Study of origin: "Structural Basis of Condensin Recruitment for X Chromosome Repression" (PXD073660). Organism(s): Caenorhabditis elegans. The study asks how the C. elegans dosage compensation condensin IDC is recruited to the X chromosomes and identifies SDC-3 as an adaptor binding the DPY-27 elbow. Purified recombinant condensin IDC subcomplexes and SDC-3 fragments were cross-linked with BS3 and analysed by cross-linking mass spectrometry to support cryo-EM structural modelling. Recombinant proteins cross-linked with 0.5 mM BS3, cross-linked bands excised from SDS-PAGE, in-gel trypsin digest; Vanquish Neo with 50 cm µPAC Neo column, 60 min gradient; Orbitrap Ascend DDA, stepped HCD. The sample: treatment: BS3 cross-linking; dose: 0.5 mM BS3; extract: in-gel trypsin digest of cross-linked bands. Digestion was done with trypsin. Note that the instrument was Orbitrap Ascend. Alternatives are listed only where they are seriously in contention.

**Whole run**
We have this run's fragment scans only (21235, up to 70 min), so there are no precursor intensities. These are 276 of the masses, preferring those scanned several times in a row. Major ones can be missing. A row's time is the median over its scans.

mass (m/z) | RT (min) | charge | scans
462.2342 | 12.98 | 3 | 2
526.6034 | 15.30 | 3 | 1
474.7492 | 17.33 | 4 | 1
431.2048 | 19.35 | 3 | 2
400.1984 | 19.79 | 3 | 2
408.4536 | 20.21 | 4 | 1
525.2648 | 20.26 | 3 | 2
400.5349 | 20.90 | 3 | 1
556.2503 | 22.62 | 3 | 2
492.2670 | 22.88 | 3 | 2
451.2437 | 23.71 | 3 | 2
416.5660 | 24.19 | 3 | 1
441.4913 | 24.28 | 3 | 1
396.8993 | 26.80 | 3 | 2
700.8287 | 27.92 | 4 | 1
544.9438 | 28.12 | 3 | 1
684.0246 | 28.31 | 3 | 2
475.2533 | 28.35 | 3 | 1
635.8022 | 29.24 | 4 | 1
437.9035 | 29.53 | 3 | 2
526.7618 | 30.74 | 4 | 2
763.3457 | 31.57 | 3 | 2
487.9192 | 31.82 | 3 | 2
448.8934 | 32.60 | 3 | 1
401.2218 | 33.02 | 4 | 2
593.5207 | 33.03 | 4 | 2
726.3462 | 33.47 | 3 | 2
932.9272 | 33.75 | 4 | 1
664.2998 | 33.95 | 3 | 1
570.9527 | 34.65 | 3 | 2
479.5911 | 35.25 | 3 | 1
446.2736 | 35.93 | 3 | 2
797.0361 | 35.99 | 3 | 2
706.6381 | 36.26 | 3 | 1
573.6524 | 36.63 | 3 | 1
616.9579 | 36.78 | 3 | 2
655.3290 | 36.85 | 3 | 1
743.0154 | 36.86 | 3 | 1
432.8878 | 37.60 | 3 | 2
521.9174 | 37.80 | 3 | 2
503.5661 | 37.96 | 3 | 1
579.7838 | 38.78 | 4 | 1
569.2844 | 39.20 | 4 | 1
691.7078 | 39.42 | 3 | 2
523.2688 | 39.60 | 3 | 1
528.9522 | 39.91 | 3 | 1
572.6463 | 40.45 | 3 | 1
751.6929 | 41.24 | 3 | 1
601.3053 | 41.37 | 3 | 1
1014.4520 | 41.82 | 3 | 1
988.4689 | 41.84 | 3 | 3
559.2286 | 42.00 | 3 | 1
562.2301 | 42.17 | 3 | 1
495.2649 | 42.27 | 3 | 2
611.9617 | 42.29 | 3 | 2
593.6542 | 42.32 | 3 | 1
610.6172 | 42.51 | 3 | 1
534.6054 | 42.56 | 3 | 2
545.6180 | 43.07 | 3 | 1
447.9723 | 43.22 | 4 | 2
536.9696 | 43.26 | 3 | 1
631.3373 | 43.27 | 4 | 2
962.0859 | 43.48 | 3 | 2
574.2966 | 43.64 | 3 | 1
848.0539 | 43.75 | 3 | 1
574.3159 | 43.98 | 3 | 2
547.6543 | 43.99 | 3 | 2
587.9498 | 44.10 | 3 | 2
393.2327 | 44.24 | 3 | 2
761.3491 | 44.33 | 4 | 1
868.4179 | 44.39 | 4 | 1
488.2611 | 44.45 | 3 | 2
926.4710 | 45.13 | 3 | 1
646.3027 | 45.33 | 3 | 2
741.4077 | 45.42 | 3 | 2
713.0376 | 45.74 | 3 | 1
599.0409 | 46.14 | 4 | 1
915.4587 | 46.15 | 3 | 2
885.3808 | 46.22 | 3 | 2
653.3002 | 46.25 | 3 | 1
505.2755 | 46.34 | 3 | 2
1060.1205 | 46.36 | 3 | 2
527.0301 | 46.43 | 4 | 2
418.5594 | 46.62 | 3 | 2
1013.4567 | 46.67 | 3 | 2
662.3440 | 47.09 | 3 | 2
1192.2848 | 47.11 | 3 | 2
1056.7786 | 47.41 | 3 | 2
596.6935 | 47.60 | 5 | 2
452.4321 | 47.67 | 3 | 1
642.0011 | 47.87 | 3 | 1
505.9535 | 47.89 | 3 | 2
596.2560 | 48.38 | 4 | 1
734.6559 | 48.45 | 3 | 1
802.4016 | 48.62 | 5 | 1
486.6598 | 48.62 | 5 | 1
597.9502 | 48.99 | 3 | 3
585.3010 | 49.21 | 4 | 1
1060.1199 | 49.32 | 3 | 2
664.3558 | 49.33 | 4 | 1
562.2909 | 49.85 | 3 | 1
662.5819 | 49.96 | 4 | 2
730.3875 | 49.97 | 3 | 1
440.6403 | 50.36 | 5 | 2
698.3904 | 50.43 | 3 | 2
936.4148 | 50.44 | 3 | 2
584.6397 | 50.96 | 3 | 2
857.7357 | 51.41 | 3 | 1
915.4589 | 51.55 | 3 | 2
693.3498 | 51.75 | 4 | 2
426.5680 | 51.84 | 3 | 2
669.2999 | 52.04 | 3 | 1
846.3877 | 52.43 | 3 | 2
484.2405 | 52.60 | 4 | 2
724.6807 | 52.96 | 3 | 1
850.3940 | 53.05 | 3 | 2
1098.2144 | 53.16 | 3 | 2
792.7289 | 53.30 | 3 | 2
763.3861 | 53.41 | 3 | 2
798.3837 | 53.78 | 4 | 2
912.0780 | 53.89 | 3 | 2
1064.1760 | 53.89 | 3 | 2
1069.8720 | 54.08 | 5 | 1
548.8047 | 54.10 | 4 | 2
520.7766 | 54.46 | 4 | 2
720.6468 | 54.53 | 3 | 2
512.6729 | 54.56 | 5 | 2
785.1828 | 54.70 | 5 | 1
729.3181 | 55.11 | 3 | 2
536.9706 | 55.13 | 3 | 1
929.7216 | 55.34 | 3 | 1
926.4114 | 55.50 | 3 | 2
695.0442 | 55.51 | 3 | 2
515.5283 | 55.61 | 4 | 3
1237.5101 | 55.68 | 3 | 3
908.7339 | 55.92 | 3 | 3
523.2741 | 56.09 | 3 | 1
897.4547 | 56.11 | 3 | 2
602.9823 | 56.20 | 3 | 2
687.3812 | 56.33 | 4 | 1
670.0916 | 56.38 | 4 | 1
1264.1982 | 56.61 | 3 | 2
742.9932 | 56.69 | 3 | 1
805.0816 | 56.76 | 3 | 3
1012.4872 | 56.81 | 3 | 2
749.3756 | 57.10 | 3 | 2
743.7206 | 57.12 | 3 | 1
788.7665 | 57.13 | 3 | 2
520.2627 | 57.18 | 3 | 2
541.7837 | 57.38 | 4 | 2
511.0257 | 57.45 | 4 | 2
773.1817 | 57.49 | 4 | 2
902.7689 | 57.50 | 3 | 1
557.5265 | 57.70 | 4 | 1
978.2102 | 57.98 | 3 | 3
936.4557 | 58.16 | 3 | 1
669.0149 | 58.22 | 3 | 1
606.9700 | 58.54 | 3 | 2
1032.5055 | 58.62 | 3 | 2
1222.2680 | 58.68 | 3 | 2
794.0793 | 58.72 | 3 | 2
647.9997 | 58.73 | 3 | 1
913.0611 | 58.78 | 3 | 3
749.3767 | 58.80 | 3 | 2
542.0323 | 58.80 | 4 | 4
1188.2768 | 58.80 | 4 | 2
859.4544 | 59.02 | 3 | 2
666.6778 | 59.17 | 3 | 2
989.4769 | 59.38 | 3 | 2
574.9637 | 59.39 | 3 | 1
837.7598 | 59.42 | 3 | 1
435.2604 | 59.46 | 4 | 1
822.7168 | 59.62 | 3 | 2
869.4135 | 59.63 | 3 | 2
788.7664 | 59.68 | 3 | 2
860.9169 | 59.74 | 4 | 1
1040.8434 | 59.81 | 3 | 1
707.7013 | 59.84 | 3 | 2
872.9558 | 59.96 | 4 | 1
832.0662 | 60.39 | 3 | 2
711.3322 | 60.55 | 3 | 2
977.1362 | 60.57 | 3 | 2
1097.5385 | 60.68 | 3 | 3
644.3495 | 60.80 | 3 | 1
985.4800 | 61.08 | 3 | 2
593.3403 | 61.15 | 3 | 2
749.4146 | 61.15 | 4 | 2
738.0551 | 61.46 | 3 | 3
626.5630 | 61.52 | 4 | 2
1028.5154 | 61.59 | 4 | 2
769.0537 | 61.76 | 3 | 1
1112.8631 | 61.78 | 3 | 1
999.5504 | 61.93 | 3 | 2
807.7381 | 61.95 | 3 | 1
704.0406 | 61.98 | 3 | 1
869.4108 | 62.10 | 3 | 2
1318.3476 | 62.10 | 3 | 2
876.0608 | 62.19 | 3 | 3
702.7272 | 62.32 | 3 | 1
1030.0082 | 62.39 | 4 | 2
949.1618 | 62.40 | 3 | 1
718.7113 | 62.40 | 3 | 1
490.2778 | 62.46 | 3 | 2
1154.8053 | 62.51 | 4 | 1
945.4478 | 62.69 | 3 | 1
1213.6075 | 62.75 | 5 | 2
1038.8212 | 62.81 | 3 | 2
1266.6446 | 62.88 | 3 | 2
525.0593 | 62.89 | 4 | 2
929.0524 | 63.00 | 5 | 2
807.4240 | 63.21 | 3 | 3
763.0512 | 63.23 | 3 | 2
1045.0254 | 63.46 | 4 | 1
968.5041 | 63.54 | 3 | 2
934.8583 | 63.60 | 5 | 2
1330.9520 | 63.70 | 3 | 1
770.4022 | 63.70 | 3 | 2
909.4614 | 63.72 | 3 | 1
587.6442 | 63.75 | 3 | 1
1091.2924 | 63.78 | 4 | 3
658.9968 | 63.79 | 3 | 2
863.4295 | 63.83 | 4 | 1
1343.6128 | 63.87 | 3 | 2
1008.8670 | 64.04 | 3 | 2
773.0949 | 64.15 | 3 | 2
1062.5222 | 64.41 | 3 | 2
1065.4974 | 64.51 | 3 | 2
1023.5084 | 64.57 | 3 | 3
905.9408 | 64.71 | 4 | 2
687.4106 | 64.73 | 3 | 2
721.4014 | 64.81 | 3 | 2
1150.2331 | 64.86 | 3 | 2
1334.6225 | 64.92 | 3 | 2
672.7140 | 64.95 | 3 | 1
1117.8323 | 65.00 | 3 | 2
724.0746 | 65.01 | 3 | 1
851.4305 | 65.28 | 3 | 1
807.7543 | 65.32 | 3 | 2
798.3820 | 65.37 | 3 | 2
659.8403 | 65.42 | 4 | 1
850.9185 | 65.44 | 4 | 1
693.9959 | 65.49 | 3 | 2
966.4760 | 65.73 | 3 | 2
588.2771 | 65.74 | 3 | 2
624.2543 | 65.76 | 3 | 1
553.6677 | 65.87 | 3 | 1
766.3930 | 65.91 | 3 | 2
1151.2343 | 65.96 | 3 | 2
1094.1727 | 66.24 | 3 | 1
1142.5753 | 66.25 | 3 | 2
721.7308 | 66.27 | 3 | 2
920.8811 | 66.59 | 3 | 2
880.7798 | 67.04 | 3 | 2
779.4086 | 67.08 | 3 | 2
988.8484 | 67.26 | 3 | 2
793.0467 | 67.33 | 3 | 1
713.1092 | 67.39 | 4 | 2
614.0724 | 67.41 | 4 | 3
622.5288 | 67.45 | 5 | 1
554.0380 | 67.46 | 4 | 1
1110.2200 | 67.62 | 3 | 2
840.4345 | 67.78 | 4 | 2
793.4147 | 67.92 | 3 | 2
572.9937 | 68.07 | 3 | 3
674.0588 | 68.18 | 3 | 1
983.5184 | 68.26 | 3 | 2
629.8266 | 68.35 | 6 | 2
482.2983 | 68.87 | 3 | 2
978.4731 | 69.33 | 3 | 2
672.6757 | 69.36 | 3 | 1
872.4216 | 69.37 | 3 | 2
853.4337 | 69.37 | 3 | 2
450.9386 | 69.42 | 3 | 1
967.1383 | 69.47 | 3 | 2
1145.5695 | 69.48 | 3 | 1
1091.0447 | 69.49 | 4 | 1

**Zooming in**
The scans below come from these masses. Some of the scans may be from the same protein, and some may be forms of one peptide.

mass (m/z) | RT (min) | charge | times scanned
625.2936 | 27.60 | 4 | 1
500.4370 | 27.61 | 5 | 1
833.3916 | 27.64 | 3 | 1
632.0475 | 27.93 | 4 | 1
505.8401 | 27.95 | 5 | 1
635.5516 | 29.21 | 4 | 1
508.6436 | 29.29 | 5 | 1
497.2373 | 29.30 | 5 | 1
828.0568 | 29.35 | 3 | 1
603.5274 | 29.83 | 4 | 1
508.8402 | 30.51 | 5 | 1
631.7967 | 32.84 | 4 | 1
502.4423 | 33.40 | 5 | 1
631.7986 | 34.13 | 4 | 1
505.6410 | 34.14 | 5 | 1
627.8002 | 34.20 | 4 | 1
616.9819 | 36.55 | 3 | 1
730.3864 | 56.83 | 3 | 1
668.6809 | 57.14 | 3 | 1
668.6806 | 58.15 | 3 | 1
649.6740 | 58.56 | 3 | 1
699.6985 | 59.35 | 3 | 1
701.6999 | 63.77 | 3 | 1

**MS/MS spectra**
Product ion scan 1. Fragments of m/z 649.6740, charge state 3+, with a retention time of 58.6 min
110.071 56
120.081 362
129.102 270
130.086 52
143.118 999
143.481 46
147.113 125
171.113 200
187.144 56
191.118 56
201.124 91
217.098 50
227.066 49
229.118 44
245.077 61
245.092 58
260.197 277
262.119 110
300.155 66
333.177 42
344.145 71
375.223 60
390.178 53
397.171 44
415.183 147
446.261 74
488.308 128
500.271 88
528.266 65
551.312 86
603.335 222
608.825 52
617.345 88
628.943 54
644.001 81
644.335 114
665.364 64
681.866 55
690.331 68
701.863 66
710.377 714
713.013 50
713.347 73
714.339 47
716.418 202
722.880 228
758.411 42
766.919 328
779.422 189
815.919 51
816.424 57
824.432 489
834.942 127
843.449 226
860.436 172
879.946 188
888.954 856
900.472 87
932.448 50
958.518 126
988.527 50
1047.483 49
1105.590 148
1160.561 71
Identified fragments:
147.113	y1 +K
260.197	y2 +L
375.223	y3 +D
488.308	y4 +L
603.335	y5 +D
716.418	y6 +L
958.518	y8 +NQ
1105.590	y9 +F
617.345	y10 2+ +K
681.866	y11 2+ +E
710.377	y12 2+ +G
766.919	y13 2+ +L
824.432	y14 2+ +D
888.954	y15 2+ +E
171.113	b2 +GI
300.155	b3 +E
415.183	b4 +D
528.266	b5 +L
129.102	y1-H2O
130.086	y1-NH3
701.863	y12-NH3 2+
758.411	y13-NH3 2+
815.919	y14-NH3 2+
879.946	y15-H2O 2+
397.171	b4-H2O
143.118	a2
500.271	a5
644.001	parent-NH3 3+
201.124	DL-CO internal
227.066	ED-H2O internal
229.118	DL internal
245.077	ED internal
262.119	FN internal
344.145	DLD internal
390.178	FNQ internal
120.081	F immonium
644.335	parent-NH3 3+ isotope
816.424	y14-NH3 2+ isotope
Putative IDs:
1) GIEDLGEKFNQLDLDLK	0.99

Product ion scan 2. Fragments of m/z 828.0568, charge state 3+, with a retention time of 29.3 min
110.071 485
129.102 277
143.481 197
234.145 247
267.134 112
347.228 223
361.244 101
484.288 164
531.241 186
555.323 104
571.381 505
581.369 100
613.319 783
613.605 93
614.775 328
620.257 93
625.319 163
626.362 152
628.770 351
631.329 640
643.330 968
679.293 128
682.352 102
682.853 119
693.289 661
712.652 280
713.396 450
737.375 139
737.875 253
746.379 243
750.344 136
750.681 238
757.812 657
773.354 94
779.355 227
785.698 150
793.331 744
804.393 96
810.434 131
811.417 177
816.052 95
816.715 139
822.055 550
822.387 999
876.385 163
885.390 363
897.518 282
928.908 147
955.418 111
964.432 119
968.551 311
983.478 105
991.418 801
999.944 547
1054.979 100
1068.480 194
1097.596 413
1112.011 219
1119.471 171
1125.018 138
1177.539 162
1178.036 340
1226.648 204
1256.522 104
Identified fragments:
234.145	y2 +SK
347.228	y3 +L
484.288	y4 +H
555.323	y5 +A
626.362	y6 +A
713.396	y7 +S
897.518	y9 +AL
968.551	y10 +A
1097.596	y11 +E
1226.648	y12 +E
682.352	y13 2+ +H
746.379	y14 2+ +Q
1112.011	y20 2+
1177.539	y21 2+ +M
876.385	b7
991.418	b8 +D
1119.471	b9 +Q
1256.522	b10 +H
628.770	b10 2+
693.289	b11 2+ +E
757.812	b12 2+ +E
793.331	b13 2+ +A
885.390	b15 2+ +AL
928.908	b16 2+ +S
964.432	b17 2+ +A
999.944	b18 2+ +A
1068.480	b19 2+ +H
1125.018	b20 2+ +L
129.102	y1-H2O
737.375	y14-H2O 2+
737.875	y14-NH3 2+
620.257	b10-NH3 2+
955.418	b17-H2O 2+
822.055	parent-H2O 3+
822.387	parent-NH3 3+
110.071	H immonium
682.853	y13 2+ isotope
1178.036	y21 2+ isotope
Putative IDs:
1) KMEESRDDQHEEAALSAAHLSK	0.99

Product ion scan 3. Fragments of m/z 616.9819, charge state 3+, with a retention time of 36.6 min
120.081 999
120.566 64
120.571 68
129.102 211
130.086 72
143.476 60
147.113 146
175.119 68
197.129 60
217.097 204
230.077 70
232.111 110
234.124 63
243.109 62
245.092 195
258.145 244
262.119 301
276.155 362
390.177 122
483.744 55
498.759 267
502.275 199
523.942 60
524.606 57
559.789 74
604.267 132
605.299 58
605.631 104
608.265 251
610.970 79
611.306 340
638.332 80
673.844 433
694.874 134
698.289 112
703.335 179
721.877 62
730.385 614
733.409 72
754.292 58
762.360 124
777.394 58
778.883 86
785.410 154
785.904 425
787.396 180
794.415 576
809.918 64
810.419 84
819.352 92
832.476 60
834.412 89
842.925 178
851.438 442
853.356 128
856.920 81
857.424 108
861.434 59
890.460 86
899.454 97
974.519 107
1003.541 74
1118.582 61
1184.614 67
Identified fragments:
147.113	y1 +K
276.155	y2 +E
762.360	y6
890.460	y7 +K
1003.541	y8 +L
502.275	y8 2+
559.789	y9 2+ +D
673.844	y11 2+ +DL
730.385	y12 2+ +L
794.415	y13 2+ +Q
851.438	y14 2+ +N
262.119	b2 +FN
390.177	b3 +Q
787.396	b13 2+
129.102	y1-H2O
130.086	y1-NH3
258.145	y2-H2O
721.877	y12-NH3 2+
785.410	y13-H2O 2+
785.904	y13-NH3 2+
245.092	b2-NH3
778.883	b13-NH3 2+
234.124	a2
611.306	parent-NH3 3+
243.109	NQ internal
120.081	F immonium
Putative IDs:
1) FNQLDLDLKNKEDEK	0.99

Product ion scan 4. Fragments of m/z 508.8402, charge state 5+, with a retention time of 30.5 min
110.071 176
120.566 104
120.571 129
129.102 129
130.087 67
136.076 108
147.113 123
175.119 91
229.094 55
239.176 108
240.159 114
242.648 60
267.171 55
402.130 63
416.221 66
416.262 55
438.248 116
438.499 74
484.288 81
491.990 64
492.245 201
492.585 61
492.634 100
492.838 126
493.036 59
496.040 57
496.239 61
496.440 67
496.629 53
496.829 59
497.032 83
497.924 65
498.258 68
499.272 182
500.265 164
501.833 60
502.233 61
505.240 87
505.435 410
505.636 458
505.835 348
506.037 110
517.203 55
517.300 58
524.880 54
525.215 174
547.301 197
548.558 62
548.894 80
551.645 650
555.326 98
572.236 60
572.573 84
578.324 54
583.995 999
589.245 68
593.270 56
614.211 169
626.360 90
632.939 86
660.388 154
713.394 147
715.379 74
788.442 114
Identified fragments: nothing assigned
Putative IDs: none found

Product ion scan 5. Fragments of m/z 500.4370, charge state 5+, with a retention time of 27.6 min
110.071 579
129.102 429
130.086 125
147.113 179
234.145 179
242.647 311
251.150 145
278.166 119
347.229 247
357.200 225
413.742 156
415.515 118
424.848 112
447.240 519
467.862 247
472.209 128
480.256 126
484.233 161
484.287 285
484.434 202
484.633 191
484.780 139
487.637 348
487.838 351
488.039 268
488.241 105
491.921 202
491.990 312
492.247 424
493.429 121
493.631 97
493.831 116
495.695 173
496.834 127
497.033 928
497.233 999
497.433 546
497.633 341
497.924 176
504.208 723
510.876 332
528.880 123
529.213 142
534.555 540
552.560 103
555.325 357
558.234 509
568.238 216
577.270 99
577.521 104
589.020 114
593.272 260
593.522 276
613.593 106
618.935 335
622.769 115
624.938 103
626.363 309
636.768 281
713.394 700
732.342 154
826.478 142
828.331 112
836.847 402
Relative to scan 2, this peptide measures about 16.00 Da heavier. The peaks in common include that scan's y2, y3, y4, y5, y6 and y7. Shifted by that mass, divided by the ion's charge: that scan's b10 2+ to 636.768.
Identified fragments:
147.113	y1 +K
234.145	y2 +S
347.229	y3 +L
484.287	y4 +H
242.647	y4 2+
555.325	y5 +A
278.166	y5 2+
626.363	y6 +A
713.394	y7 +S
357.200	y7 2+
826.478	y8 +L
413.742	y8 2+
484.780	y10 2+ +AA
497.924	y14 3+
504.208	b8 2+
568.238	b9 2+ +Q
636.768	b10 2+ +H
424.848	b10 3+
467.862	b11 3+ +E
510.876	b12 3+ +E
534.555	b13 3+ +A
836.847	b14 2+ +A
558.234	b14 3+
624.938	b16 3+ +LS
129.102	y1-H2O
130.086	y1-NH3
495.695	b8-NH3 2+
828.331	b14-NH3 2+
487.637	parent-CH4SO 5+
496.834	parent-H2O 5+
497.033	parent-NH3 5+
251.150	HL internal
110.071	H immonium
487.838	parent-CH4SO 5+ isotope
488.039	parent-CH4SO 5+ 2nd isotope
488.241	parent-CH4SO 5+ 3rd isotope
497.233	parent-NH3 5+ isotope
497.433	parent-NH3 5+ 2nd isotope
497.633	parent-NH3 5+ 3rd isotope
Putative IDs:
1) KM(+15.99)EESRDDQHEEAALSAAHLSK	0.99

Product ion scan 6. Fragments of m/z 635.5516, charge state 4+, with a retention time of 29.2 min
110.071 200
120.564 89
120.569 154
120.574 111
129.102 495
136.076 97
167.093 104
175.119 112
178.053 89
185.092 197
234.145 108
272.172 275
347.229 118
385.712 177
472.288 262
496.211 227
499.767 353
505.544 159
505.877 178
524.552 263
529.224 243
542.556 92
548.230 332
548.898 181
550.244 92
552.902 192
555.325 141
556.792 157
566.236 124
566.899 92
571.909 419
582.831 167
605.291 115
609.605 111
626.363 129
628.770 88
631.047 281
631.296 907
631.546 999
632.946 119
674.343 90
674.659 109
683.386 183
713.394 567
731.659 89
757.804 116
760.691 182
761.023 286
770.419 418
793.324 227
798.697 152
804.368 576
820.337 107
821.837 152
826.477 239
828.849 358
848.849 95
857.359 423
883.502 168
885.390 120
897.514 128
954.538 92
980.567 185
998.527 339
Identified fragments: nothing assigned
Putative IDs: not identified

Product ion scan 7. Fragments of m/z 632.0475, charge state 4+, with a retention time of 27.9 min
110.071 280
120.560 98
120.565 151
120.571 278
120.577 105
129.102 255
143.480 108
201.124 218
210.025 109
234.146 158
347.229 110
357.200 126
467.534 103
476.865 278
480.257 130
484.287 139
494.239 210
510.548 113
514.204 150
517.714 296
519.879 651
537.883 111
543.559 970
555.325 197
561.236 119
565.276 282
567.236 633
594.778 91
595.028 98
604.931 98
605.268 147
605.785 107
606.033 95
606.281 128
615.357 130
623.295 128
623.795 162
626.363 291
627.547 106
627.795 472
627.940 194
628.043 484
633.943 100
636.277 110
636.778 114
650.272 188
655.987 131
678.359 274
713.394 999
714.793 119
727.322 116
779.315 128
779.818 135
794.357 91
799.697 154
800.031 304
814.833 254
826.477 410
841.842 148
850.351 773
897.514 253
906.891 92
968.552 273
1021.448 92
Against scan 2, this peptide measures about 43.01 Da heavier. Recurring here: scan 2's y2, y3, y4, y5, y6, y7, y9 and y10. Moved by the same mass, divided by the ion's charge: scan 2's b10 2+ to 650.272, b11 2+ to 714.793, b12 2+ to 779.315, b13 2+ to 814.833, b15 2+ to 906.891.
Identified fragments:
234.146	y2 +SK
347.229	y3 +L
484.287	y4 +H
555.325	y5 +A
626.363	y6 +A
713.394	y7 +S
357.200	y7 2+
826.477	y8 +L
897.514	y9 +A
968.552	y10 +A
561.236	b4
517.714	b8 2+
650.272	b10 2+ +QH
714.793	b11 2+ +E
476.865	b11 3+
779.315	b12 2+ +E
519.879	b12 3+
814.833	b13 2+ +A
543.559	b13 3+
850.351	b14 2+ +A
567.236	b14 3+
906.891	b15 2+ +L
604.931	b15 3+
633.943	b16 3+ +S
1021.448	b18 2+ +AA
129.102	y1-H2O
841.842	b14-NH3 2+
627.547	parent-H2O 4+
627.795	parent-NH3 4+
201.124	LS internal
110.071	H immonium
605.268	b15 3+ isotope
628.043	parent-NH3 4+ isotope
779.818	b12 2+ isotope
Putative IDs:
1) (+43.01)-KMEESRDDQHEEAALSAAHLSK	0.60
2) K(+43.01)MEESRDDQHEEAALSAAHLSK	0.10
The peaks do not settle the modification site.

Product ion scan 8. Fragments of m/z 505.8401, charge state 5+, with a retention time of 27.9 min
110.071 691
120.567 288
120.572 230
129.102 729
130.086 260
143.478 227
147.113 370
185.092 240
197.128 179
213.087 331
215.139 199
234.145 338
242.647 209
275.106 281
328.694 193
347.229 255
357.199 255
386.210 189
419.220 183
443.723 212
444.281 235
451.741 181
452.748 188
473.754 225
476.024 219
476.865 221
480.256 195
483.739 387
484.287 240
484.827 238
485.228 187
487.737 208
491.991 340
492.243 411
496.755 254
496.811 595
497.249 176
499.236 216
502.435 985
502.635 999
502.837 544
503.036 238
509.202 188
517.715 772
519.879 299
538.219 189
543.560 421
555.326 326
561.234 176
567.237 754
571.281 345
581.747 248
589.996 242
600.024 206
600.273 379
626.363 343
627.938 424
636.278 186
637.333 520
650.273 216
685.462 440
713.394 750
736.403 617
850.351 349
Compared with scan 2, the neutral mass is about 43.02 Da heavier. Recurring here: that scan's y2, y3, y4, y5, y6 and y7. Moved by the same mass, divided by the ion's charge: that scan's b10 2+ to 650.273.
Identified fragments:
147.113	y1 +K
234.145	y2 +S
347.229	y3 +L
484.287	y4 +H
242.647	y4 2+
555.326	y5 +A
626.363	y6 +A
713.394	y7 +S
357.199	y7 2+
561.234	b4
517.715	b8 2+
581.747	b9 2+ +Q
650.273	b10 2+ +H
476.865	b11 3+ +E
519.879	b12 3+ +E
543.560	b13 3+ +A
850.351	b14 2+ +A
567.237	b14 3+
129.102	y1-H2O
130.086	y1-NH3
509.202	b8-NH3 2+
502.435	parent-NH3 5+
110.071	H immonium
502.635	parent-NH3 5+ isotope
502.837	parent-NH3 5+ 2nd isotope
503.036	parent-NH3 5+ 3rd isotope
Putative IDs:
1) (+43.01)-KMEESRDDQHEEAALSAAHLSK	0.65
2) K(+43.01)MEESRDDQHEEAALSAAHLSK	0.10
The peaks do not settle the modification site.

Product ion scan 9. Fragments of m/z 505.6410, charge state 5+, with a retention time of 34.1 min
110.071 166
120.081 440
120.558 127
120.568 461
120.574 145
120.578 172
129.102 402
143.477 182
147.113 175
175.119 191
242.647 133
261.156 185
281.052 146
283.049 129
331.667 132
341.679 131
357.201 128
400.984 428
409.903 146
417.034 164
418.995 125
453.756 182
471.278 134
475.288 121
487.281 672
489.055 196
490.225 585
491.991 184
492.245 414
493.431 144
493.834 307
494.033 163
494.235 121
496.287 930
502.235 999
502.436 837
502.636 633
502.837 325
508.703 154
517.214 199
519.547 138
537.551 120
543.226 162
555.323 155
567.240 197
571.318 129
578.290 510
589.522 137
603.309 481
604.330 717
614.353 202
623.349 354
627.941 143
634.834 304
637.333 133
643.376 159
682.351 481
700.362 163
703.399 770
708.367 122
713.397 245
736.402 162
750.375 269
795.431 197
Identified fragments: nothing assigned
Putative IDs: no peptide assigned

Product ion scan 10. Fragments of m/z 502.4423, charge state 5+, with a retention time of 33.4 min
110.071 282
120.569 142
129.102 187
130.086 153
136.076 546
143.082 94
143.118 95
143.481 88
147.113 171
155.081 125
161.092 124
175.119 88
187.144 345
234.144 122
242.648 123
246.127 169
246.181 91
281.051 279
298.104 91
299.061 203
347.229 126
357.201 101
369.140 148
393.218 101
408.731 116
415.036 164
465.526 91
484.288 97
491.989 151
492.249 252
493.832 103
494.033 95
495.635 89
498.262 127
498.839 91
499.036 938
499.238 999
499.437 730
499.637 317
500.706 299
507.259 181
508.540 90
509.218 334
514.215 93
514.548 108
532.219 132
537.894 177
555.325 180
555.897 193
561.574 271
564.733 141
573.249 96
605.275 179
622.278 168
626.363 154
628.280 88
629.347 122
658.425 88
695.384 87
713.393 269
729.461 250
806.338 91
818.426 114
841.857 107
Against scan 2, the neutral mass is about 26.03 Da heavier. Shared peaks include that scan's y2, y3, y4, y5, y6 and y7. Moved by the same mass, divided by the ion's charge: scan 2's b13 2+ to 806.338.
Identified fragments:
147.113	y1 +K
234.144	y2 +S
347.229	y3 +L
484.288	y4 +H
242.648	y4 2+
555.325	y5 +A
626.363	y6 +A
713.393	y7 +S
357.201	y7 2+
509.218	b8 2+
573.249	b9 2+ +Q
514.215	b12 3+ +HEE
806.338	b13 2+ +A
537.894	b13 3+
841.857	b14 2+ +A
561.574	b14 3+
628.280	b16 3+ +LS
129.102	y1-H2O
130.086	y1-NH3
695.384	y7-H2O
500.706	b8-NH3 2+
564.733	b9-NH3 2+
498.839	parent-H2O 5+
499.036	parent-NH3 5+
110.071	H immonium
499.238	parent-NH3 5+ isotope
499.437	parent-NH3 5+ 2nd isotope
499.637	parent-NH3 5+ 3rd isotope
514.548	b12 3+ isotope
Putative IDs:
1) (+26.02)-KMEESRDDQHEEAALSAAHLSK	0.60

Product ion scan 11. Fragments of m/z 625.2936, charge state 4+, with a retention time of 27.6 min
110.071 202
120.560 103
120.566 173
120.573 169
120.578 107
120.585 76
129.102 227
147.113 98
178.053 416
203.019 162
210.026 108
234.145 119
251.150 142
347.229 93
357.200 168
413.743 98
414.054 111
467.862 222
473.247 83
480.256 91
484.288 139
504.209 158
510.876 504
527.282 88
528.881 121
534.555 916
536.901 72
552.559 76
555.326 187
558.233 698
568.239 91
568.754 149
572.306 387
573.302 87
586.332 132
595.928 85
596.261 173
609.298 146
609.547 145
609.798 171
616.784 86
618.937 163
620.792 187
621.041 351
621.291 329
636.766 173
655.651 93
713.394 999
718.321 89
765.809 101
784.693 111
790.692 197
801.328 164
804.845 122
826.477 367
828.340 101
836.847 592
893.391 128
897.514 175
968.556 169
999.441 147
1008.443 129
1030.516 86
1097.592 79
The same neutral mass as scan 5, at another charge and at about the same time. Recurring here: scan 5's y2, y3, y4, y5, y7, y7 2+, y8 and y8 2+.
Identified fragments:
147.113	y1 +K
234.145	y2 +S
347.229	y3 +L
484.288	y4 +H
555.326	y5 +A
713.394	y7 +SA
357.200	y7 2+
826.477	y8 +L
413.743	y8 2+
897.514	y9 +A
968.556	y10 +A
1097.592	y11 +E
655.651	y18 3+
790.692	y21 3+ +M(+15.99)EE
504.209	b8 2+
568.239	b9 2+ +Q
636.766	b10 2+ +H
467.862	b11 3+ +E
765.809	b12 2+ +E
510.876	b12 3+
801.328	b13 2+ +A
534.555	b13 3+
836.847	b14 2+ +A
558.233	b14 3+
893.391	b15 2+ +L
595.928	b15 3+
784.693	b21 3+
129.102	y1-H2O
828.340	b14-NH3 2+
609.298	parent-CH4SO 4+
620.792	parent-H2O 4+
621.041	parent-NH3 4+
251.150	HL internal
110.071	H immonium
596.261	b15 3+ isotope
609.547	parent-CH4SO 4+ isotope
609.798	parent-CH4SO 4+ 2nd isotope
621.291	parent-NH3 4+ isotope
Putative IDs:
1) KM(+15.99)EESRDDQHEEAALSAAHLSK	0.99

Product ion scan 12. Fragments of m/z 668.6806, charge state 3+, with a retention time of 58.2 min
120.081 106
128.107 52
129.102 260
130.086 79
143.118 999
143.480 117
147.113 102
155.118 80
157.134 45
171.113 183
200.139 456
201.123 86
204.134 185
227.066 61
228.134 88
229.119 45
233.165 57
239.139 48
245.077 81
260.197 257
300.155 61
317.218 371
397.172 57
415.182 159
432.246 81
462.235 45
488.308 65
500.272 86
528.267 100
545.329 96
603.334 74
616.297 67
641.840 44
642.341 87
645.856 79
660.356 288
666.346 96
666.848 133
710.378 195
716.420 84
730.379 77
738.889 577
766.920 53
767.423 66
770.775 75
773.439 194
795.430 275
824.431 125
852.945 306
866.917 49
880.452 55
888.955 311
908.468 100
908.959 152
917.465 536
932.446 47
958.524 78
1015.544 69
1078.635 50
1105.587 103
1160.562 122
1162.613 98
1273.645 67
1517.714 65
Relative to scan 1, the neutral mass is about 57.02 Da heavier. Shared peaks include that scan's b2, b3, b4, b5, y1 and y2. Moved by the same mass: scan 1's y3 to 432.246, y4 to 545.329, y5 to 660.356, y6 to 773.439, y8 to 1015.544.
Identified fragments:
147.113	y1 +K
260.197	y2 +L
432.246	y3 +D(+57.02)
545.329	y4 +L
660.356	y5 +D
773.439	y6 +L
1015.544	y8 +NQ
1162.613	y9 +F
645.856	y10 2+ +K
710.378	y11 2+ +E
738.889	y12 2+ +G
795.430	y13 2+ +L
852.945	y14 2+ +D
917.465	y15 2+ +E
171.113	b2 +GI
300.155	b3 +E
415.182	b4 +D
528.267	b5 +L
616.297	b11 2+
129.102	y1-H2O
130.086	y1-NH3
642.341	y5-H2O
730.379	y12-NH3 2+
908.468	y15-H2O 2+
908.959	y15-NH3 2+
397.172	b4-H2O
143.118	a2
500.272	a5
201.123	DL-CO internal
227.066	ED-H2O internal
229.119	DL internal
245.077	ED internal
462.235	GEKF internal
120.081	F immonium
Putative IDs:
1) GIEDLGEKFNQLDLD(+57.02)LK	0.65

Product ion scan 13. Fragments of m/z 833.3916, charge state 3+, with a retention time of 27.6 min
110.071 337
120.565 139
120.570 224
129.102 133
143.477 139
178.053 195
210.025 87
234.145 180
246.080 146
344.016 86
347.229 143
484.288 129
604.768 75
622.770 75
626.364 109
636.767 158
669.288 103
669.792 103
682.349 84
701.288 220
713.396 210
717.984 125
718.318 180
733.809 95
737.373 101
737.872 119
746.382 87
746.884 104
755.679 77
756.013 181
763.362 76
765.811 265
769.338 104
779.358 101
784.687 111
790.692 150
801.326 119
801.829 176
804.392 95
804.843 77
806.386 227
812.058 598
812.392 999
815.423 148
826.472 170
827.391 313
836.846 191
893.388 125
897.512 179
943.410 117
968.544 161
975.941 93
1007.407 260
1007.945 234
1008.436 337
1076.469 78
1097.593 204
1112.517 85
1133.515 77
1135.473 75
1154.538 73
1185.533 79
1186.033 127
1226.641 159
Same neutral mass as scan 5, at another charge and at about the same time. The peaks in common include scan 5's b10 2+, b14 2+, y2, y3, y4, y6, y7 and y8.
Identified fragments:
234.145	y2 +SK
347.229	y3 +L
484.288	y4 +H
626.364	y6 +AA
713.396	y7 +S
826.472	y8 +L
897.512	y9 +A
968.544	y10 +A
1097.593	y11 +E
1226.641	y12 +E
682.349	y13 2+ +H
746.382	y14 2+ +Q
1185.533	y21 2+
790.692	y21 3+
1007.407	b8
1135.473	b9 +Q
636.767	b10 2+ +H
701.288	b11 2+ +E
765.811	b12 2+ +E
801.326	b13 2+ +A
836.846	b14 2+ +A
893.388	b15 2+ +L
1007.945	b18 2+ +SAA
1076.469	b19 2+ +H
129.102	y1-H2O
737.373	y14-H2O 2+
737.872	y14-NH3 2+
943.410	b8-CH4SO
812.058	parent-CH4SO 3+
827.391	parent-H2O 3+
110.071	H immonium
746.884	y14 2+ isotope
801.829	b13 2+ isotope
812.392	parent-CH4SO 3+ isotope
1186.033	y21 2+ isotope
Putative IDs:
1) KM(+15.99)EESRDDQHEEAALSAAHLSK	0.99

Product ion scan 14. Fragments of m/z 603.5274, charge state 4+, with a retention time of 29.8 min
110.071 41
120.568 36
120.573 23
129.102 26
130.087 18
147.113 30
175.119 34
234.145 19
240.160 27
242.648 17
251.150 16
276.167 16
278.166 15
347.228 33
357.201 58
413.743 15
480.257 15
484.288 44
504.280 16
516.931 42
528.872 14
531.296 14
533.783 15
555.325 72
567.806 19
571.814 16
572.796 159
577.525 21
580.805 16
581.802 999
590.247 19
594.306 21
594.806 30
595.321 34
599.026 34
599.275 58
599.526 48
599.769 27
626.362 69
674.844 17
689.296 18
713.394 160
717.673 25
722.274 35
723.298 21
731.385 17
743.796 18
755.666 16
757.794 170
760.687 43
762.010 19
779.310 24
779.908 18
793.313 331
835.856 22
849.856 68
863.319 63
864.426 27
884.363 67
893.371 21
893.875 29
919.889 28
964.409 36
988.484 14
Identified fragments:
147.113	y1 +K
234.145	y2 +S
347.228	y3 +L
484.288	y4 +H
242.648	y4 2+
555.325	y5 +A
278.166	y5 2+
626.362	y6 +A
713.394	y7 +S
357.201	y7 2+
413.743	y8 2+ +L
276.167	y8 3+
516.931	y14 3+
717.673	y19 3+
760.687	y20 3+ +E
863.319	b7
722.274	b11 2+
757.794	b12 2+ +A
793.313	b13 2+ +A
849.856	b14 2+ +L
893.371	b15 2+ +S
964.409	b17 2+ +AA
755.666	b20 3+ +HLS
129.102	y1-H2O
130.087	y1-NH3
884.363	b15-H2O 2+
919.889	b16-H2O 2+
599.026	parent-H2O 4+
599.275	parent-NH3 4+
251.150	HL internal
110.071	H immonium
599.526	parent-NH3 4+ isotope
893.875	b15 2+ isotope
Putative IDs:
1) MEESRDDQH(+57.02)EEAALSAAHLSK	0.35
2) MEESRDDQHE(+57.02)EAALSAAHLSK	0.15
3) MEESRDDQHEE(+57.02)AALSAAHLSK	0.15
4) (+57.02)-MEESRDDQHEEAALSAAHLSK	0.10
The peaks do not settle the modification site.

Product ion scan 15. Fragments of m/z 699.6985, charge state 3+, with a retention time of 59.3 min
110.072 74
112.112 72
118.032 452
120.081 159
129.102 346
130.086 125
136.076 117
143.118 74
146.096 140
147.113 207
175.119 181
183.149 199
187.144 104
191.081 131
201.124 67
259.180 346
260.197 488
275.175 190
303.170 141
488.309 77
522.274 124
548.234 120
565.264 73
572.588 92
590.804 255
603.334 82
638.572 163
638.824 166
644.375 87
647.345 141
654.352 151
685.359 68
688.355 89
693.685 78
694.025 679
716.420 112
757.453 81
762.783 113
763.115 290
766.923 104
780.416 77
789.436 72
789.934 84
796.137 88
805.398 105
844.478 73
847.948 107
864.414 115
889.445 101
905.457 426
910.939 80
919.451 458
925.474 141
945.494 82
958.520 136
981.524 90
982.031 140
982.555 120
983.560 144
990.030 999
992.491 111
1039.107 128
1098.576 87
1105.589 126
Relative to scan 1, this peptide measures about 150.07 Da heavier. The peaks in common include that scan's y1, y2, y4, y5, y6, y8, y9 and y13 2+. Moved by the same mass: that scan's b4 to 565.264 (b5 here).
Identified fragments:
147.113	y1 +K
260.197	y2 +L
488.309	y4 +LD
603.334	y5 +D
716.420	y6 +L
844.478	y7 +Q
958.520	y8 +N
1105.589	y9 +F
766.923	y13 2+
565.264	b5
864.414	b8 +LGE
805.398	b14 2+
919.451	b16 2+ +LD
129.102	y1-H2O
130.086	y1-NH3
548.234	b5-NH3
910.939	b16-NH3 2+
694.025	parent-NH3 3+
120.081	F immonium
Putative IDs:
1) KGIEDLGEKFNQLDLDLK with a sodium ion in place of a proton (+21.982 Da); the site is not settled	0.90

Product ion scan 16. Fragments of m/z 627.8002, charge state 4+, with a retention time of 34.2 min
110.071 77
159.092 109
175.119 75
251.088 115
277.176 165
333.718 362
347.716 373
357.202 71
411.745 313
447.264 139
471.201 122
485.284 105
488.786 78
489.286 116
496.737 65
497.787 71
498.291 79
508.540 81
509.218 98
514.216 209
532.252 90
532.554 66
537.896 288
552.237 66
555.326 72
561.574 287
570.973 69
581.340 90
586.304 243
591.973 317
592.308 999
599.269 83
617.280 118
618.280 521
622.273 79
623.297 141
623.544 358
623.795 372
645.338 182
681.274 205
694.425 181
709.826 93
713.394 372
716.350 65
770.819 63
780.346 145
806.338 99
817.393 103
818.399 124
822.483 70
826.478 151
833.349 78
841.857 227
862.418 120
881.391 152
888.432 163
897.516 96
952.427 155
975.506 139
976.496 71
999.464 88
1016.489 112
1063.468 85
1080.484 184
Identified fragments: nothing assigned
Putative IDs: unknown

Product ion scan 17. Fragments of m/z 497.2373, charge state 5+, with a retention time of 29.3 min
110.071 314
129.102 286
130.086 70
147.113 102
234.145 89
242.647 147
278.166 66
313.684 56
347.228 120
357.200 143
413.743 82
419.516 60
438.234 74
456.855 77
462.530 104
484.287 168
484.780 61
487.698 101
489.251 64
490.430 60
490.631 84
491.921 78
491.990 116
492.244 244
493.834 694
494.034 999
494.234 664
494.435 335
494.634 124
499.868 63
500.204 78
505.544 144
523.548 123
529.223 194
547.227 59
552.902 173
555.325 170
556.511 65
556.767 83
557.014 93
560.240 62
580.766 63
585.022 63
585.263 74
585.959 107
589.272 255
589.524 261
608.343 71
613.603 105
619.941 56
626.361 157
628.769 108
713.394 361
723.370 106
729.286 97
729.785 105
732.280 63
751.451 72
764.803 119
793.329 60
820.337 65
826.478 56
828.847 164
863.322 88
Same neutral mass as scan 2, in a different charge state and at about the same time. Recurring here: that scan's b10 2+, b13 2+, y2, y3, y4, y5, y6 and y7.
Identified fragments:
147.113	y1 +K
234.145	y2 +S
347.228	y3 +L
484.287	y4 +H
242.647	y4 2+
555.325	y5 +A
278.166	y5 2+
626.361	y6 +A
313.684	y6 2+
713.394	y7 +S
357.200	y7 2+
826.478	y8 +L
413.743	y8 2+
484.780	y10 2+ +AA
560.240	b9 2+
628.769	b10 2+ +H
419.516	b10 3+
462.530	b11 3+ +E
505.544	b12 3+ +E
793.329	b13 2+ +A
529.223	b13 3+
828.847	b14 2+ +A
552.902	b14 3+
129.102	y1-H2O
130.086	y1-NH3
487.698	b8-NH3 2+
820.337	b14-NH3 2+
493.834	parent-NH3 5+
110.071	H immonium
494.034	parent-NH3 5+ isotope
494.234	parent-NH3 5+ 2nd isotope
494.435	parent-NH3 5+ 3rd isotope
Putative IDs:
1) KMEESRDDQHEEAALSAAHLSK	0.99

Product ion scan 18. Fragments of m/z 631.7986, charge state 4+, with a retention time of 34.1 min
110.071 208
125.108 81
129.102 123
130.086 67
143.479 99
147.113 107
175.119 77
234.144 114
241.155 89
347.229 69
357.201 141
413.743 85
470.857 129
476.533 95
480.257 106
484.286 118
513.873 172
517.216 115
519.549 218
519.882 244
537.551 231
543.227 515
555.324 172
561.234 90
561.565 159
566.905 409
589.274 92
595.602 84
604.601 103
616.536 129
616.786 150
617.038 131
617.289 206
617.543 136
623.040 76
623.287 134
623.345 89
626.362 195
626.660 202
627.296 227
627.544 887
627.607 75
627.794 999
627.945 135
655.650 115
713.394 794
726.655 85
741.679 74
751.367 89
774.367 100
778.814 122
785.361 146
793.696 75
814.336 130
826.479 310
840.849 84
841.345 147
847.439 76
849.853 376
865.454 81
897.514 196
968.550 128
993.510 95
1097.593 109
Against scan 17, the neutral mass is about 42.02 Da heavier. Recurring here: that scan's y3, y4, y5, y6, y7, y7 2+, y8 and y8 2+. Moved by the same mass, divided by the ion's charge: scan 17's b11 3+ to 476.533, b12 3+ to 519.549, b13 2+ to 814.336, b13 3+ to 543.227, b14 2+ to 849.853.
Identified fragments:
147.113	y1 +K
234.144	y2 +S
347.229	y3 +L
484.286	y4 +H
555.324	y5 +A
626.362	y6 +A
713.394	y7 +S
357.201	y7 2+
826.479	y8 +L
413.743	y8 2+
897.514	y9 +A
968.550	y10 +A
1097.593	y11 +E
655.650	y18 3+
741.679	y20 3+ +EE
785.361	y21 3+ +M
589.274	y21 4+
517.216	b8 2+
476.533	b11 3+ +QHE
778.814	b12 2+ +E
519.549	b12 3+
814.336	b13 2+ +A
543.227	b13 3+
849.853	b14 2+ +A
566.905	b14 3+
604.601	b15 3+ +L
726.655	b19 3+
129.102	y1-H2O
130.086	y1-NH3
840.849	b14-H2O 2+
841.345	b14-NH3 2+
627.296	parent-H2O 4+
627.544	parent-NH3 4+
110.071	H immonium
519.882	b12 3+ isotope
627.794	parent-NH3 4+ isotope
Putative IDs:
1) (+42.01)-KMEESRDDQHEEAALSAAHLSK	0.75

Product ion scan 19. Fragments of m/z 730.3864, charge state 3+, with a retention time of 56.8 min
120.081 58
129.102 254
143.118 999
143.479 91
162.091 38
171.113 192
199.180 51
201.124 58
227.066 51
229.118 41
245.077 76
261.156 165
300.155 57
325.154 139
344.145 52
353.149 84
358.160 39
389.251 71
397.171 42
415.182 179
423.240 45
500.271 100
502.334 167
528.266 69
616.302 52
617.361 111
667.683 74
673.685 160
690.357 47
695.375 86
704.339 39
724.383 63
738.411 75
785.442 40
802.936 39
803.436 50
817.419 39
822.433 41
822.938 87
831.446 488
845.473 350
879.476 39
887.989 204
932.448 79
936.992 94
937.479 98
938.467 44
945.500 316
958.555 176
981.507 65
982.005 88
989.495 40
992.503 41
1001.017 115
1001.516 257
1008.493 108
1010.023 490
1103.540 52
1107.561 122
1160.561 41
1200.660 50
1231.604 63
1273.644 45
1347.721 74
Against scan 1, the neutral mass is about 242.14 Da heavier. The peaks in common include that scan's b2, b3, b4 and b5. Moved by the same mass: scan 1's y1 to 389.251 (y3 here), y2 to 502.334 (y4 here), y3 to 617.361 (y5 here), y5 to 845.473 (y7 here), y6 to 958.555 (y8 here).
Identified fragments:
261.156	y2 +NK
389.251	y3 +K
502.334	y4 +L
617.361	y5 +D
845.473	y7 +DL
423.240	y7 2+
958.555	y8 +L
1200.660	y10 +NQ
1347.721	y11 +F
738.411	y12 2+ +K
802.936	y13 2+ +E
831.446	y14 2+ +G
887.989	y15 2+ +L
945.500	y16 2+ +D
1010.023	y17 2+ +E
673.685	y17 3+
171.113	b2 +GI
300.155	b3 +E
415.182	b4 +D
528.266	b5 +L
989.495	b9
1103.540	b10 +N
1231.604	b11 +Q
616.302	b11 2+
129.102	y1-H2O
822.433	y14-H2O 2+
822.938	y14-NH3 2+
879.476	y15-NH3 2+
936.992	y16-NH3 2+
1001.017	y17-H2O 2+
1001.516	y17-NH3 2+
397.171	b4-H2O
143.118	a2
500.271	a5
724.383	parent-H2O 3+
201.124	DL-CO internal
227.066	ED-H2O internal
229.118	DL internal
245.077	ED internal
344.145	DLD internal
358.160	IED internal
120.081	F immonium
803.436	y13 2+ isotope
Putative IDs:
1) GIEDLGEKFNQLDLDLKNK	0.99

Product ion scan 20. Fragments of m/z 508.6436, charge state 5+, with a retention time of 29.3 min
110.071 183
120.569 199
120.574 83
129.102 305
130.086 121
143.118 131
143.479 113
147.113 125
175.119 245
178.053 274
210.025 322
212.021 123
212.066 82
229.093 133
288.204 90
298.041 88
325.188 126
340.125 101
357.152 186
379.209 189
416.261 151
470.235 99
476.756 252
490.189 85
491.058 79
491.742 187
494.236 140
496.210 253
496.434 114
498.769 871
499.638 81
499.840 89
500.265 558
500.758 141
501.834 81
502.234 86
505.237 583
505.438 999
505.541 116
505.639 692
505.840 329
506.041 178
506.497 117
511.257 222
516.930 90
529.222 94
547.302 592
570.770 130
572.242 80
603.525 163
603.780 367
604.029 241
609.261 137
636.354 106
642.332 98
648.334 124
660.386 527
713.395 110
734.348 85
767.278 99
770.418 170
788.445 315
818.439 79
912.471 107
Identified fragments:
147.113	y1 +K
770.418	y7
642.332	y12 2+
516.930	y14 3+ +QH
496.210	b8 2+
505.541	b12 3+
529.222	b13 3+ +A
129.102	y1-H2O
130.086	y1-NH3
505.237	parent-NH3 5+
110.071	H immonium
505.438	parent-NH3 5+ isotope
505.639	parent-NH3 5+ 2nd isotope
505.840	parent-NH3 5+ 3rd isotope
Putative IDs:
1) KMEESRDDQHEEAALSAAH(+57.02)LSK	0.20
2) KMEESRDDQHE(+57.02)EAALSAAHLSK	0.05
3) KMEESRDDQHEE(+57.02)AALSAAHLSK	0.05
The peaks do not settle the modification site.

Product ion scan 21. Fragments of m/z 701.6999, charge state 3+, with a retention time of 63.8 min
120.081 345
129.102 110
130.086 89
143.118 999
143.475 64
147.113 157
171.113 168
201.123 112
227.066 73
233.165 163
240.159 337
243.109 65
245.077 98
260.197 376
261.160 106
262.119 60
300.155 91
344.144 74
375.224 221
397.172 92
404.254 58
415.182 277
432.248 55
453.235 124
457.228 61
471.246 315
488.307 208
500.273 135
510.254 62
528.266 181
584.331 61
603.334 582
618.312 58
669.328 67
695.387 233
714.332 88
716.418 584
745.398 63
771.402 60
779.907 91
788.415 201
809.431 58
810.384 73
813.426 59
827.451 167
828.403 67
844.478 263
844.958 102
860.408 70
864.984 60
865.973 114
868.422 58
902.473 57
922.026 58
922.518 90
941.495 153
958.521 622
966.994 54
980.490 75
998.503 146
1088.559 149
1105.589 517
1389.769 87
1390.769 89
Relative to scan 15, the neutral mass is about 6.00 Da heavier. Shared peaks include that scan's y1, y2, y4, y5, y6, y7, y8 and y9.
Identified fragments:
147.113	y1 +K
260.197	y2 +L
375.224	y3 +D
488.307	y4 +L
603.334	y5 +D
716.418	y6 +L
844.478	y7 +Q
958.521	y8 +N
1105.589	y9 +F
129.102	y1-H2O
130.086	y1-NH3
827.451	y7-NH3
941.495	y8-NH3
471.246	y8-NH3 2+
1088.559	y9-NH3
143.118	GI-CO internal
171.113	GI internal
227.066	ED-H2O internal
243.109	NQ internal
245.077	ED internal
262.119	FN internal
300.155	GIE internal
344.144	DLD internal
415.182	GIED internal
457.228	LDLD internal
120.081	F immonium
Putative IDs:
1) KGIEDLGEK(+27.99)FNQLDLDLK	0.80
2) K(+27.99)GIEDLGEKFNQLDLDLK	0.05
The peaks do not settle the modification site.

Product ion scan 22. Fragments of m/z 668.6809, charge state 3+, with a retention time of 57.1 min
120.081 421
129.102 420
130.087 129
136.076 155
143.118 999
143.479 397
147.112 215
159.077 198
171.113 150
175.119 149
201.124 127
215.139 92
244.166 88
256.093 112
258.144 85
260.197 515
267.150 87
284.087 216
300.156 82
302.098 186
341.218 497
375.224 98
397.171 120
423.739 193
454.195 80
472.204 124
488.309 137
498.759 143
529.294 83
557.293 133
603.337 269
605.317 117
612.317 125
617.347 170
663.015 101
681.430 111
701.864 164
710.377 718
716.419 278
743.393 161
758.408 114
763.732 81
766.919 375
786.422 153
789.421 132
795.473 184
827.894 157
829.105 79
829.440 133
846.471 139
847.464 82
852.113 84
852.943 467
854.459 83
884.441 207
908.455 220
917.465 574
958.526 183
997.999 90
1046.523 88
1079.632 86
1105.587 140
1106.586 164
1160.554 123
Relative to scan 1, the neutral mass is about 57.02 Da heavier. The peaks in common include scan 1's y4, y5, y6, y8, y9, y10 2+, y12 2+ and y13 2+. Shifted by that mass, divided by the ion's charge: that scan's b4 to 472.204, y14 2+ to 852.943, y15 2+ to 917.465.
Identified fragments:
147.112	y1 +K
260.197	y2 +L
375.224	y3 +D
488.309	y4 +L
603.337	y5 +D
716.419	y6 +L
958.526	y8 +NQ
1105.587	y9 +F
617.347	y10 2+ +K
710.377	y12 2+ +GE
766.919	y13 2+ +L
852.943	y14 2+ +D(+57.02)
917.465	y15 2+ +E
171.113	b2 +GI
300.156	b3 +E
472.204	b4 +D(+57.02)
1046.523	b9
1160.554	b10 +N
129.102	y1-H2O
130.087	y1-NH3
701.864	y12-NH3 2+
758.408	y13-NH3 2+
908.455	y15-H2O 2+
454.195	b4-H2O
143.118	a2
258.144	EK internal
284.087	ED(+57.02)-H2O internal
302.098	ED(+57.02) internal
120.081	F immonium
1106.586	y9 isotope
Putative IDs:
1) GIED(+57.02)LGEKFNQLDLDLK	0.90

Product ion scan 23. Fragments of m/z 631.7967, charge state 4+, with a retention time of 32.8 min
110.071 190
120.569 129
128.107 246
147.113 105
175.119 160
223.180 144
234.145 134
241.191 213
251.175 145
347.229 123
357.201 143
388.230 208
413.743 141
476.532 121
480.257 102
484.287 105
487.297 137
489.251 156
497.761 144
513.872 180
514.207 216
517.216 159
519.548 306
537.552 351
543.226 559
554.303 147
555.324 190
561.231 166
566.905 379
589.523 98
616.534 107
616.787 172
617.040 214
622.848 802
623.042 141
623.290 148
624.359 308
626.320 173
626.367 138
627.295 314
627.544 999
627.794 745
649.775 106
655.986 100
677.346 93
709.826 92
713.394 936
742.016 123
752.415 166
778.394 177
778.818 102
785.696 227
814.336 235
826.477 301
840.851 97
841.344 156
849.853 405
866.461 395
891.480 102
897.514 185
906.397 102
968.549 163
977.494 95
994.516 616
Compared with scan 17, the neutral mass is about 42.01 Da heavier. Shared peaks include that scan's y3, y4, y5, y6, y7, y7 2+, y8 and y8 2+. Moved by the same mass, divided by the ion's charge: that scan's b10 2+ to 649.775, b11 3+ to 476.532, b12 3+ to 519.548, b13 2+ to 814.336, b13 3+ to 543.226.
Identified fragments:
147.113	y1 +K
234.145	y2 +S
347.229	y3 +L
484.287	y4 +H
555.324	y5 +A
626.367	y6 +A
713.394	y7 +S
357.201	y7 2+
826.477	y8 +L
413.743	y8 2+
897.514	y9 +A
968.549	y10 +A
517.216	b8 2+
649.775	b10 2+ +QH
476.532	b11 3+ +E
778.818	b12 2+ +E
519.548	b12 3+
814.336	b13 2+ +A
543.226	b13 3+
849.853	b14 2+ +A
566.905	b14 3+
906.397	b15 2+ +L
840.851	b14-H2O 2+
841.344	b14-NH3 2+
627.295	parent-H2O 4+
627.544	parent-NH3 4+
110.071	H immonium
627.794	parent-NH3 4+ isotope
Putative IDs:
1) (+42.01)-KMEESRDDQHEEAALSAAHLSK	0.80

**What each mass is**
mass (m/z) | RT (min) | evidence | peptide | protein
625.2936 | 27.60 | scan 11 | KM(+15.99)EESRDDQHEEAALSAAHLSK | mix-1
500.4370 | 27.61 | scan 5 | KM(+15.99)EESRDDQHEEAALSAAHLSK | mix-1
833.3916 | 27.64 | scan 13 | KM(+15.99)EESRDDQHEEAALSAAHLSK | mix-1
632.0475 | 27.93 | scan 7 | (+43.01)-KMEESRDDQHEEAALSAAHLSK (uncertain) | mix-1, if the peptide is right
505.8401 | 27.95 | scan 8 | (+43.01)-KMEESRDDQHEEAALSAAHLSK (uncertain) | mix-1, if the peptide is right
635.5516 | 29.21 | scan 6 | unknown | -
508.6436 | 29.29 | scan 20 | KMEESRDDQHEEAALSAAH(+57.02)LSK (only a guess) | mix-1, if the peptide is right
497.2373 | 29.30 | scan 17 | KMEESRDDQHEEAALSAAHLSK | mix-1
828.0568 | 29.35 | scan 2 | KMEESRDDQHEEAALSAAHLSK | mix-1
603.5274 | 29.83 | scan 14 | MEESRDDQH(+57.02)EEAALSAAHLSK (only a guess) | mix-1, if the peptide is right
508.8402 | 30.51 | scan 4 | unknown | -
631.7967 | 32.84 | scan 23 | (+42.01)-KMEESRDDQHEEAALSAAHLSK (uncertain) | mix-1, if the peptide is right
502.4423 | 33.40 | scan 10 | (+26.02)-KMEESRDDQHEEAALSAAHLSK (uncertain) | mix-1, if the peptide is right
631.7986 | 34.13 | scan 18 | (+42.01)-KMEESRDDQHEEAALSAAHLSK (uncertain) | mix-1, if the peptide is right
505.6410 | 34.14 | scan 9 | unknown | -
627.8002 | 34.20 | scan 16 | unknown | -
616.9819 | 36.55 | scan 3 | FNQLDLDLKNKEDEK | mix-1
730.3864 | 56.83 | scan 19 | GIEDLGEKFNQLDLDLKNK | mix-1
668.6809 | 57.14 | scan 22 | GIED(+57.02)LGEKFNQLDLDLK | mix-1
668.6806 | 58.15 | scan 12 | GIEDLGEKFNQLDLD(+57.02)LK (uncertain) | mix-1, if the peptide is right
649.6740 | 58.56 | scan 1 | GIEDLGEKFNQLDLDLK | mix-1
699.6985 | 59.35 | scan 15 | KGIEDLGEKFNQLDLDLK + a sodium ion in place of a proton (+21.982 Da) (site open) | mix-1
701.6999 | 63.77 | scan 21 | KGIEDLGEK(+27.99)FNQLDLDLK (site uncertain) | mix-1

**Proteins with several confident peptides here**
- Scans 1, 2, 3, 5, 11, 13, 15, 17, 19, 21 and 22: 5 peptides of Mitotic chromosome and X-chromosome-associated protein mix-1 (mix-1, Q09591). These scans cover residues 259-282 and 284-305 of its 1244 residues. Scans 7, 8, 10, 12, 14, 18, 20 and 23 may belong here too.